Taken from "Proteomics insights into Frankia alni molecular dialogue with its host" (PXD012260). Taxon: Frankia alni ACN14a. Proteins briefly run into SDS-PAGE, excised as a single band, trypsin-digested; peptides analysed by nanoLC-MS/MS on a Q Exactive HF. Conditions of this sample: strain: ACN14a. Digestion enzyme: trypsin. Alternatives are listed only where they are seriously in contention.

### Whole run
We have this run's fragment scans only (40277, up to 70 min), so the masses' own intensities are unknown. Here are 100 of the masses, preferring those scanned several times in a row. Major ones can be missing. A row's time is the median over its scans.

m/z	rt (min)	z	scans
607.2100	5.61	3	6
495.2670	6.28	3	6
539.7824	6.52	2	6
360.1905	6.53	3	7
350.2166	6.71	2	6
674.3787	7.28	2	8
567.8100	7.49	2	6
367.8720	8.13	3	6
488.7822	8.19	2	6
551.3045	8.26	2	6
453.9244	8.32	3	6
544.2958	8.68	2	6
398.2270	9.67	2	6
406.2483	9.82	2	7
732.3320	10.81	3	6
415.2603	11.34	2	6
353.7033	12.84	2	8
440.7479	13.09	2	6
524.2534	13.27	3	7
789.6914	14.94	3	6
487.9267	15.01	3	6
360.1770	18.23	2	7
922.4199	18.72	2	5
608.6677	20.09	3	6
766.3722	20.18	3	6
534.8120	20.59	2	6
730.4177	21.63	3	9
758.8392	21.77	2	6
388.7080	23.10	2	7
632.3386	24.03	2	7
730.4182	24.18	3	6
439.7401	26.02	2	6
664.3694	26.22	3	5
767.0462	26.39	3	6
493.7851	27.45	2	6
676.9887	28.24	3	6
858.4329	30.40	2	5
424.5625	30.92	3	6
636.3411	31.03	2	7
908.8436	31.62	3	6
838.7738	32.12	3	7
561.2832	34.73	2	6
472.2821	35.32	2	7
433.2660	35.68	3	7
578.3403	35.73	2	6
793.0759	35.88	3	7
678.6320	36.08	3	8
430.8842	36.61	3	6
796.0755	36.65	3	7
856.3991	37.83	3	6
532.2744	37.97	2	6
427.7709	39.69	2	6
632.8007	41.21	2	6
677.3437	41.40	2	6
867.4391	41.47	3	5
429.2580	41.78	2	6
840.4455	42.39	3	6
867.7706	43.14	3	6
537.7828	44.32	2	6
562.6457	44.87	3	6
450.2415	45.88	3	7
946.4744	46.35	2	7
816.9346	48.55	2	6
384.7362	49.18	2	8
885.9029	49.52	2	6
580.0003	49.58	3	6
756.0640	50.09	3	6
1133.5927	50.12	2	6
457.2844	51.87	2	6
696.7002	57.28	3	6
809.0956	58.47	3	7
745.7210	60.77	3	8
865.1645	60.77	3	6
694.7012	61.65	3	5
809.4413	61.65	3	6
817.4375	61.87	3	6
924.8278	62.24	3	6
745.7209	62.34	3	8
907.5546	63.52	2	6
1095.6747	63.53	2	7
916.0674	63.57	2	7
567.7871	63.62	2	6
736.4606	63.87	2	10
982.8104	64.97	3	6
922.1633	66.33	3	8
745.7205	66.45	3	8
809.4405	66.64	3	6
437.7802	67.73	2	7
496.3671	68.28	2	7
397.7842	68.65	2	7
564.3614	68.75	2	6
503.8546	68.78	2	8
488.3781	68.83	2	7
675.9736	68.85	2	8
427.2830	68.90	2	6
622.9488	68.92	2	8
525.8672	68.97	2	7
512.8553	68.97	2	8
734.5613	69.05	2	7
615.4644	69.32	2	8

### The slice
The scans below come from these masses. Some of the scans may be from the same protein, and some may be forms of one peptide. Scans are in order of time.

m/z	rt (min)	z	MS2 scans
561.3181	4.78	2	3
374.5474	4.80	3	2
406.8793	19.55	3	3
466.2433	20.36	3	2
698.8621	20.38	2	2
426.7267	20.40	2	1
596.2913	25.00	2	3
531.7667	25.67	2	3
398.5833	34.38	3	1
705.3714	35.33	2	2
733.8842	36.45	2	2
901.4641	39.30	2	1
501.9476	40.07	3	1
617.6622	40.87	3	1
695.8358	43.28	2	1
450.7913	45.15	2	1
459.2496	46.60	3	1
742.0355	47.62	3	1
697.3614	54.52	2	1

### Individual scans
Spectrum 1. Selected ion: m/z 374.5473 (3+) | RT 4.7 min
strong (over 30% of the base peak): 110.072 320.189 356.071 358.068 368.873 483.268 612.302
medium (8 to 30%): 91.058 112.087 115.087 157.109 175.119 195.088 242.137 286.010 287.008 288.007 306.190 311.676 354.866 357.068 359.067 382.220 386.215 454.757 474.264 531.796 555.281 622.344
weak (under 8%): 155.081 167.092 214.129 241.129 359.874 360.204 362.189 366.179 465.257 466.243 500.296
ID: RGPATRPPGGR, secure
Fragment ions:
  112.087 imm R-NH3
  155.081 int(GP)
  157.109 y1-H2O
  175.119 y1
  214.129 b2
  242.137 b5²⁺
  311.676 b6-NH3²⁺
  320.189 b6²⁺
  360.204 b7-NH3²⁺
  368.873 precursor-NH3³⁺
  382.220 b4
  386.215 y4
  454.757 y9²⁺
  465.257 b5-H2O
  466.243 b5-NH3
  474.264 b10²⁺
  483.268 b5
  622.344 b6-NH3

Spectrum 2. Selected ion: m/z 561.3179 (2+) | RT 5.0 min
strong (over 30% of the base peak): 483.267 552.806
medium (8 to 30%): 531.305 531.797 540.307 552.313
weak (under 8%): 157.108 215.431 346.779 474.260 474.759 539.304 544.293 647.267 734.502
ID: RGPATRPPGGR, uncertain
Fragment ions:
  157.108 y1-H2O
  474.260 b10²⁺
  474.759 y10-NH3²⁺
  483.267 b5
  552.313 precursor-H2O²⁺
  552.806 precursor-NH3²⁺

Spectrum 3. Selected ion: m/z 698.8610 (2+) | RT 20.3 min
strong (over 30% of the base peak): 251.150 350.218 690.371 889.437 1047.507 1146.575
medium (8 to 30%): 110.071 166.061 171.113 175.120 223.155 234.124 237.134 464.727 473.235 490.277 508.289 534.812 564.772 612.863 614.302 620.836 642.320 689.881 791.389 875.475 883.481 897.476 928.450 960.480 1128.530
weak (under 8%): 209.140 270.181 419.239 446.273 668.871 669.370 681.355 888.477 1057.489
ID: LHVSAPAASESTAR, probable
Fragment ions:
  110.071 imm H
  175.120 y1
  209.140 int(HV-CO)
  223.155 a2
  237.134 int(HV)
  251.150 b2
  350.218 b3
  419.239 b4-H2O
  490.277 b5-H2O
  508.289 b5
  642.320 y13²⁺
  889.437 y9
  960.480 y10
  1047.507 y11
  1146.575 y12

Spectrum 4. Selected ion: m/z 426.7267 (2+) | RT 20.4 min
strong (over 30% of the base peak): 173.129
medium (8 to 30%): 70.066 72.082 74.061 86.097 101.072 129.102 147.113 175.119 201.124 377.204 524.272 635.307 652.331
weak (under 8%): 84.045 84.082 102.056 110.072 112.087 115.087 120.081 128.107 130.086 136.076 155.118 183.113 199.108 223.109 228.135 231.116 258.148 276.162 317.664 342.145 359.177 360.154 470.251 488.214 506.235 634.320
ID: TVQFTEK, secure
Fragment ions:
  72.082 imm V
  74.061 a1
  84.045 imm E-H2O
  84.082 imm K-NH3
  101.072 imm Q
  102.056 imm E
  120.081 imm F
  129.102 y1-H2O
  130.086 y1-NH3
  147.113 y1
  173.129 a2
  183.113 b2-H2O
  201.124 b2
  228.135 int(VQ)
  258.148 y2-H2O
  317.664 y5-H2O²⁺
  377.204 y3
  524.272 y4
  634.320 y5-H2O
  635.307 y5-NH3
  652.331 y5

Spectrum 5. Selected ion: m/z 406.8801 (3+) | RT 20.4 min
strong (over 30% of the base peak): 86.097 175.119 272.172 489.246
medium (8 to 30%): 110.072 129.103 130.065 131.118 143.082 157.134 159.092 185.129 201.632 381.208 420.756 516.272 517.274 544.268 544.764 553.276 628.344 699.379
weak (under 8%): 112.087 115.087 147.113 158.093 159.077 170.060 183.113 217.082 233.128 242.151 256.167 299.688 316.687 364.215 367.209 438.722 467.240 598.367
ID: LQTDEVAMRR, secure
Fragment ions:
  86.097 imm L/I
  112.087 imm R-NH3
  158.093 y1-NH3
  175.119 y1
  217.082 int(TD)
  242.151 b2
  316.687 y5²⁺
  381.208 y6²⁺
  438.722 y7²⁺
  489.246 y8²⁺
  516.272 y4-NH3
  544.268 y9-H2O²⁺
  544.764 y9-NH3²⁺
  553.276 y9²⁺

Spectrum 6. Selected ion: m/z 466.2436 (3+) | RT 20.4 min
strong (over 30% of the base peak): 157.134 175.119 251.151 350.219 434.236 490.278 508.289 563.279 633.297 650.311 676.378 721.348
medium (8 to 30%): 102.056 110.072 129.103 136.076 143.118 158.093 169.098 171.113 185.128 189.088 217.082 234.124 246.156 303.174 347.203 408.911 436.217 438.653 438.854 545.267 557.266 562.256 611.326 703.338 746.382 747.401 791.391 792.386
The same neutral mass as scan 3, at another charge and at about the same time. Shared peaks include that scan's b2, b3, b5 and y1.
ID: LHVSAPAASESTAR, secure
Fragment ions:
  102.056 imm E
  110.072 imm H
  158.093 y1-NH3
  169.098 int(AP)
  175.119 y1
  189.088 int(ST)
  217.082 int(SE)
  246.156 y2
  251.151 b2
  303.174 b6²⁺
  347.203 y3
  350.219 b3
  434.236 y4
  436.217 y9-H2O²⁺
  490.278 b5-H2O
  508.289 b5
  545.267 y5-H2O
  563.279 y5
  650.311 y6
  676.378 b7
  703.338 y7-H2O
  721.348 y7
  792.386 y8

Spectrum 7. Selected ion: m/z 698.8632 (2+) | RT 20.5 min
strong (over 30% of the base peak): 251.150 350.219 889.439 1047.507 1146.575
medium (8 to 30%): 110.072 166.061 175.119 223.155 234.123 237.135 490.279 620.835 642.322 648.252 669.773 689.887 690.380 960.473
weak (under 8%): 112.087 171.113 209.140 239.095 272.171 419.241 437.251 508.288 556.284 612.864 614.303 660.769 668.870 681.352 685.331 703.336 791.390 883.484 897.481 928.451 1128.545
Same neutral mass as scan 6, in a different charge state and at about the same time. Shared peaks include scan 6's b2, b3, b5 and y1.
ID: LHVSAPAASESTAR, probable
Fragment ions:
  110.072 imm H
  112.087 imm R-NH3
  175.119 y1
  209.140 int(HV-CO)
  223.155 a2
  237.135 int(HV)
  251.150 b2
  350.219 b3
  419.241 b4-H2O
  437.251 b4
  490.279 b5-H2O
  508.288 b5
  642.322 y13²⁺
  703.336 y7-H2O
  889.439 y9
  960.473 y10
  1047.507 y11
  1146.575 y12

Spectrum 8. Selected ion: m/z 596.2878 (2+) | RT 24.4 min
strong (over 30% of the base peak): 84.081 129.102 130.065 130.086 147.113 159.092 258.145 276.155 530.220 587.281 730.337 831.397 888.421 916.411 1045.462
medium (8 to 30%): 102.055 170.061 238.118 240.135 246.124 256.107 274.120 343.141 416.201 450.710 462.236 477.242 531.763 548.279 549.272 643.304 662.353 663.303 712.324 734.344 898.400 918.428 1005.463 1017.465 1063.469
ID: EREDLSWEK, secure
Fragment ions:
  84.081 imm K-NH3
  102.055 a1
  129.102 y1-H2O
  130.086 y1-NH3
  147.113 y1
  159.092 imm W
  246.124 int(SW-CO)
  256.107 int(SW-H2O)
  258.145 y2-H2O
  274.120 int(SW)
  276.155 y2
  462.236 y3
  530.220 b4
  531.763 y8²⁺
  549.272 y4
  587.281 precursor-H2O²⁺
  643.304 b5
  662.353 y5
  712.324 b6-H2O
  730.337 b6
  888.421 y7-H2O
  898.400 b7-H2O
  916.411 b7
  1017.465 a8
  1045.462 b8

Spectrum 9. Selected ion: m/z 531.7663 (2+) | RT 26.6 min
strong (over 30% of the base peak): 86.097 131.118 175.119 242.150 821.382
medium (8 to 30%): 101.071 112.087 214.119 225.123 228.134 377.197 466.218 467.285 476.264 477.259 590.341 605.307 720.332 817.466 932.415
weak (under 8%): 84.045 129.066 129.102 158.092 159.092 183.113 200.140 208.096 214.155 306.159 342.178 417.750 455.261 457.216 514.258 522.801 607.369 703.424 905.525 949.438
ID: LQTDEVAMR, secure
Fragment ions:
  84.045 imm E-H2O
  86.097 imm L/I
  101.071 imm Q
  112.087 imm R-NH3
  158.092 y1-NH3
  175.119 y1
  214.155 a2
  225.123 b2-NH3
  242.150 b2
  306.159 y2
  377.197 y3
  466.218 y8-H2O²⁺
  476.264 y4
  605.307 y5
  720.332 y6
  821.382 y7
  932.415 y8-NH3
  949.438 y8
Probable co-eluting peptide: GAVNIIYRR, 2+, precursor 531.31. Ions: b2 129.066, b3 228.134, b4 342.178, b5 455.261, y4 607.369

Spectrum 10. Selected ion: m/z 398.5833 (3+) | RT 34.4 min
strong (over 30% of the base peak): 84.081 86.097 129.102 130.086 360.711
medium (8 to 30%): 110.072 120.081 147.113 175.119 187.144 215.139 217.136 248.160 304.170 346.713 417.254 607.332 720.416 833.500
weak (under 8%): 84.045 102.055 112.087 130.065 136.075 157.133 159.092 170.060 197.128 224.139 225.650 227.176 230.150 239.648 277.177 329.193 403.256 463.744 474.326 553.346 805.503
ID: HRLAELLLTK, secure
Fragment ions:
  84.045 imm E-H2O
  84.081 imm K-NH3
  86.097 imm L/I
  102.055 imm E
  110.072 imm H
  112.087 imm R-NH3
  129.102 y1-H2O
  130.086 y1-NH3
  147.113 y1
  187.144 int(LT-CO)
  197.128 int(LT-H2O)
  215.139 int(LT)
  227.176 int(LL)
  230.150 y2-H2O
  239.648 b4²⁺
  248.160 y2
  304.170 b5²⁺
  360.711 b6²⁺
  417.254 b7²⁺
  474.326 y4
  607.332 b5
  720.416 b6
  805.503 a7
  833.500 b7

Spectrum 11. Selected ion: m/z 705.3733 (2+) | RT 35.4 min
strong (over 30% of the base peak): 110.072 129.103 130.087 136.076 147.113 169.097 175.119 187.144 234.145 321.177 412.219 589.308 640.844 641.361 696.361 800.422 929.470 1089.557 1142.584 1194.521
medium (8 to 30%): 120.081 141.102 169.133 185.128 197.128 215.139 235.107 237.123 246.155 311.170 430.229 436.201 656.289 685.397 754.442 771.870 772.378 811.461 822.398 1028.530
ID: APVNVEDGTLAAPR, secure
Fragment ions:
  141.102 a2
  169.097 b2
  175.119 y1
  311.170 int(PVN)
  685.397 y7
  696.361 precursor-H2O²⁺
  800.422 y8
  929.470 y9
  1028.530 y10
  1142.584 y11
Probable co-eluting peptide: ERILEIGYDSSK, 2+, precursor 705.37. Ions: y1 147.113, y2 234.145, y3 321.177, y4 436.201, b5 641.361, y6 656.289, b6 754.442, b7 811.461, b9 1089.557

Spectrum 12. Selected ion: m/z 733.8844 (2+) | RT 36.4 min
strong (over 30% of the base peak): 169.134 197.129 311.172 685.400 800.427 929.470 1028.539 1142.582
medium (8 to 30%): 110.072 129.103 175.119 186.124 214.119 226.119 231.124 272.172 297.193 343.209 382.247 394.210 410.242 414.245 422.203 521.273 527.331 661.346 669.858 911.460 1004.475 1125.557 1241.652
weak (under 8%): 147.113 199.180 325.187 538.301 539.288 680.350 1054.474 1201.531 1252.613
Against scan 11, this peptide measures about 57.02 Da heavier. Shared peaks include scan 11's y1, y7, y8, y9, y10 and y11. Shifted by that mass: that scan's b2 to 226.119 (b3 here).
ID: GAPVNVEDGTLAAPR, secure
Fragment ions:
  169.134 int(PV-CO)
  175.119 y1
  186.124 int(VN-CO)
  197.129 int(PV)
  214.119 int(VN)
  226.119 b3
  272.172 y2
  297.193 a4
  311.172 int(PVN)
  325.187 b4
  343.209 y3
  410.242 int(PVNV)
  414.245 y4
  422.203 b5-NH3
  521.273 b6-NH3
  527.331 y5
  538.301 b6
  661.346 y13-NH3²⁺
  669.858 y13²⁺
  685.400 y7
  800.427 y8
  911.460 y9-H2O
  929.470 y9
  1028.539 y10
  1125.557 y11-NH3
  1142.582 y11
  1241.652 y12

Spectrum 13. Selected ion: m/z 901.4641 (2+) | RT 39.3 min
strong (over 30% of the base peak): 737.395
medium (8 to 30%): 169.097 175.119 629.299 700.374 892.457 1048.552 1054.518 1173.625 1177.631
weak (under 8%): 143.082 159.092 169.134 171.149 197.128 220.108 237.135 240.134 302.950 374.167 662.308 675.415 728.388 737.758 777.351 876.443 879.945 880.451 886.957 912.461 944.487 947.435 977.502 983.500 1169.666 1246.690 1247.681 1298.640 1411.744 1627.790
ID: AAADGSRPVTVSWISER, secure
Fragment ions:
  143.082 b2
  159.092 imm W
  169.134 int(PV-CO)
  175.119 y1
  197.128 int(PV)
  374.167 y3-NH3
  629.299 b7
  700.374 y12-NH3²⁺
  728.388 y13-H2O²⁺
  737.395 y13²⁺
  876.443 y7
  892.457 precursor-H2O²⁺
  977.502 y8
  1173.625 y10
  1298.640 b13
  1411.744 b14
  1627.790 b16

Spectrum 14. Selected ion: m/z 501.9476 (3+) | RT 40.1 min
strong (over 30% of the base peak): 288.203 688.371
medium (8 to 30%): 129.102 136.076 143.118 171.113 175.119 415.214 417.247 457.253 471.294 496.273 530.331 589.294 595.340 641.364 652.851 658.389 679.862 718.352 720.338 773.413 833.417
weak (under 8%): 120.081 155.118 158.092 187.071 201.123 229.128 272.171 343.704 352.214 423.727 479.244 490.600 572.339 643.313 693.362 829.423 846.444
ID: KADRFLDQLELR, secure
Fragment ions:
  120.081 imm F
  158.092 y1-NH3
  175.119 y1
  187.071 int(AD)
  288.203 y2
  415.214 b7-NH3²⁺
  417.247 y3
  423.727 b7²⁺
  479.244 b8-NH3²⁺
  496.273 precursor-NH3³⁺
  530.331 y4
  595.340 y9²⁺
  641.364 y5-NH3
  652.851 y10²⁺
  658.389 y5
  679.862 y11-NH3²⁺
  688.371 y11²⁺
  773.413 y6
  829.423 b7-NH3
  846.444 b7

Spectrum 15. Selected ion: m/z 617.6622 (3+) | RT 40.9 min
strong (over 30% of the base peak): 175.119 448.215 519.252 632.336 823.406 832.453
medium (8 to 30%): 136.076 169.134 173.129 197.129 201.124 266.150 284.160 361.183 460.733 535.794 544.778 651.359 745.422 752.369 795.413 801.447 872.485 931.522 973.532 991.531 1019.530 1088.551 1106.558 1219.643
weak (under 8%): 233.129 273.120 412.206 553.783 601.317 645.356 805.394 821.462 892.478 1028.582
ID: GDAPRPASAPVSLLASADR, secure
Fragment ions:
  169.134 int(PV-CO)
  173.129 int(SL-CO)
  175.119 y1
  197.129 int(PV)
  201.124 int(SL)
  266.150 int(PVS-H2O)
  273.120 y2-NH3
  284.160 int(PVS)
  361.183 y3
  412.206 b9²⁺
  448.215 y4
  460.733 b10²⁺
  519.252 y5
  544.778 b12-H2O²⁺
  553.783 b12²⁺
  601.317 b13-H2O²⁺
  632.336 y6
  745.422 y7
  752.369 b8
  795.413 a9
  805.394 b9-H2O
  823.406 b9
  832.453 y8
  931.522 y9
  991.531 a11
  1019.530 b11
  1028.582 y10
  1088.551 b12-H2O
  1106.558 b12
  1219.643 b13

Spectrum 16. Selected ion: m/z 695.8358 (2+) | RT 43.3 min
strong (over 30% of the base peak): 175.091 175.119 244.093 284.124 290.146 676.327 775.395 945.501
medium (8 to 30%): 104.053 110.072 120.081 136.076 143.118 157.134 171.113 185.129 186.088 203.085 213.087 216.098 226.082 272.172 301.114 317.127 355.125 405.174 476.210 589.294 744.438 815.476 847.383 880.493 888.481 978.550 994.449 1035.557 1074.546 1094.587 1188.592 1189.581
ID: MANEGLVSLADDR, secure
Fragment ions:
  104.053 imm M
  143.118 int(GL-CO)
  157.134 int(LA-CO)
  171.113 int(GL)
  175.091 a2
  175.119 y1
  185.129 int(LA)
  186.088 int(AN)
  203.085 b2
  216.098 int(NE-CO)
  226.082 int(NE-H2O)
  244.093 int(NE)
  290.146 y2
  301.114 int(NEG)
  317.127 b3
  405.174 y3
  476.210 y4
  589.294 y5
  676.327 y6
  775.395 y7
  888.481 y8
  945.501 y9
  1074.546 y10
  1188.592 y11

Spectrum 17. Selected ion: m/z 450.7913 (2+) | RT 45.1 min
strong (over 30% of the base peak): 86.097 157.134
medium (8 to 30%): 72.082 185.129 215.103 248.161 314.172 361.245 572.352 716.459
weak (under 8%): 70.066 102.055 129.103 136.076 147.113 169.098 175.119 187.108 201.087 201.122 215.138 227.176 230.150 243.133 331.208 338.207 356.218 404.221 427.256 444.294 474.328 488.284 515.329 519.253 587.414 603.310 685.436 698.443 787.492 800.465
Relative to scan 10, this peptide measures about 293.16 Da lighter. Recurring here: that scan's y1, y2 and y4. Shifted by that mass: that scan's b5 to 314.172 (b3 here), b6 to 427.256 (b4 here).
ID: LAELLLTK, secure
Fragment ions:
  86.097 imm L/I
  102.055 imm E
  129.103 y1-H2O
  147.113 y1
  157.134 a2
  185.129 b2
  201.087 int(AE)
  215.138 int(LT)
  227.176 int(LL)
  230.150 y2-H2O
  243.133 int(EL)
  248.161 y2
  314.172 b3
  338.207 int(ELL-H2O)
  356.218 int(ELL)
  361.245 y3
  427.256 b4
  474.328 y4
  587.414 y5
  698.443 y6-H2O
  716.459 y6
  787.492 y7
Probable co-eluting peptide: VDLGALGVR, 2+, precursor 450.27. Ions: y1 175.119, b2 215.103, y3 331.208, y4 444.294, y5 515.329, y6 572.352, y7 685.436, y8 800.465

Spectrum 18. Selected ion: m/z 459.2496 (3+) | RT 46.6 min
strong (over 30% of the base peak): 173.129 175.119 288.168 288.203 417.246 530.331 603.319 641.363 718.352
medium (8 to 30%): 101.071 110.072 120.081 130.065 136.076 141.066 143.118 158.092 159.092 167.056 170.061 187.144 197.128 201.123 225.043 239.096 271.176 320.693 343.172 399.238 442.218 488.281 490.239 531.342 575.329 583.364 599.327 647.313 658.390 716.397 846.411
Relative to scan 14, this peptide measures about 128.09 Da lighter. Recurring here: that scan's y1, y2, y3, y4 and y5. Moved by the same mass: that scan's b7 to 718.352 (b6 here).
ID: ADRFLDQLELR, secure
Fragment ions:
  101.071 imm Q
  120.081 imm F
  158.092 y1-NH3
  175.119 y1
  271.176 y2-NH3
  288.203 y2
  320.693 y5-H2O²⁺
  343.172 b3
  399.238 y3-H2O
  417.246 y3
  490.239 b4
  530.331 y4
  641.363 y5-NH3
  658.390 y5
  718.352 b6
  846.411 b7

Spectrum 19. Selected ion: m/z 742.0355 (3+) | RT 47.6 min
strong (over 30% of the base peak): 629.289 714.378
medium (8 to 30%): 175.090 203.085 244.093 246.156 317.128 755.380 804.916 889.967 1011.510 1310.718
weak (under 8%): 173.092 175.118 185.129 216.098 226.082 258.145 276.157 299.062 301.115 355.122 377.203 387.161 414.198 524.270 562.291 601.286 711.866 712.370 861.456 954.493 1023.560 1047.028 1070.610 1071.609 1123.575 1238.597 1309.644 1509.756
Against scan 16, this peptide measures about 833.43 Da heavier. Recurring here: scan 16's b2 and b3. Moved by the same mass: that scan's y2 to 1123.575 (y9 here), y3 to 1238.597 (y10 here), y4 to 1309.644 (y11 here), y6 to 1509.756 (y13 here).
ID: MANEGLVSLADDRTVQFTEK, secure
Fragment ions:
  175.090 a2
  185.129 int(LA)
  203.085 b2
  216.098 int(NE-CO)
  226.082 int(NE-H2O)
  244.093 int(NE)
  258.145 y2-H2O
  276.157 y2
  301.115 int(NEG)
  317.128 b3
  377.203 y3
  387.161 int(DDR)
  414.198 int(NEGL)
  524.270 y4
  562.291 y9²⁺
  711.866 y12²⁺
  712.370 y12²⁺ isotope
  755.380 y13²⁺
  804.916 y14²⁺
  861.456 y15²⁺
  889.967 y16²⁺
  954.493 y17²⁺
  1011.510 y18²⁺
  1047.028 y19²⁺
  1123.575 y9
  1238.597 y10
  1309.644 y11
  1509.756 y13

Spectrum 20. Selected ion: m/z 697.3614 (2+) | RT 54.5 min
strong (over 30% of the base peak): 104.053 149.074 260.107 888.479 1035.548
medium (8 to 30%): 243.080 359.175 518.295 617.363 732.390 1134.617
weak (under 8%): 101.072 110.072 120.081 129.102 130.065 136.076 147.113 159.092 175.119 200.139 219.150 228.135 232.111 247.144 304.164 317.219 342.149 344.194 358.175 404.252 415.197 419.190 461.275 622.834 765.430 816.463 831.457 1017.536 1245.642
ID: MQVFGVDVGGSGIK, secure
Fragment ions:
  101.072 imm Q
  104.053 imm M
  120.081 imm F
  129.102 y1-H2O
  147.113 y1
  200.139 int(QV-CO)
  219.150 int(VF-CO)
  228.135 int(QV)
  232.111 a2
  243.080 b2-NH3
  247.144 int(VF)
  260.107 b2
  304.164 int(VFG)
  317.219 y3
  342.149 b3-NH3
  359.175 b3
  404.252 y4
  419.190 int(FGVD)
  461.275 y5
  518.295 y6
  617.363 y7
  622.834 y13-H2O²⁺
  732.390 y8
  831.457 y9
  888.479 y10
  1017.536 y11-H2O
  1035.548 y11
  1134.617 y12
  1245.642 y13-NH3

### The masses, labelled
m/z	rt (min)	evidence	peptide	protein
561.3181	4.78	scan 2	RGPATRPPGGR (uncertain)	ppgK, if the peptide is right
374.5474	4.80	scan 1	RGPATRPPGGR	ppgK
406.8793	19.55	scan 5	LQTDEVAMRR	dtxR
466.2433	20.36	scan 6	LHVSAPAASESTAR	dtxR
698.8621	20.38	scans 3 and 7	LHVSAPAASESTAR	dtxR
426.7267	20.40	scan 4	TVQFTEK	dtxR
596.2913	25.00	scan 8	EREDLSWEK	ppgK
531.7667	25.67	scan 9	LQTDEVAMR	dtxR
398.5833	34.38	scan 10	HRLAELLLTK	dtxR
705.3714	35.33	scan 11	APVNVEDGTLAAPR	ppgK
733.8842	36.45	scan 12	GAPVNVEDGTLAAPR	ppgK
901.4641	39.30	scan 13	AAADGSRPVTVSWISER	dtxR
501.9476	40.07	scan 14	KADRFLDQLELR	ppgK
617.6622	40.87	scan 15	GDAPRPASAPVSLLASADR	dtxR
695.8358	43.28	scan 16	MANEGLVSLADDR	dtxR
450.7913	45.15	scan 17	LAELLLTK	dtxR
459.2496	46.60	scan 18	ADRFLDQLELR	ppgK
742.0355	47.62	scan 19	MANEGLVSLADDRTVQFTEK	dtxR
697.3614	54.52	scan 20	MQVFGVDVGGSGIK	ppgK

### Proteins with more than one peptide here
- Scans 1, 8, 11, 12, 14, 18 and 20: 7 peptides of Polyphosphate glucokinase (Polyphosphate-glucose phosphotransferase) (ppgK, Q0RE01). These scans cover residues 1-29, 190-198, 228-239 and 277-287 of its 289 residues. Scan 2 may belong here too.
- Scans 3, 4, 5, 6, 7, 9, 10, 13, 15, 16, 17 and 19: 10 peptides of Iron-dependent repressor (dtxR, Q0RS91). These scans cover residues 34-67, 79-88 and 138-183 of its 229 residues.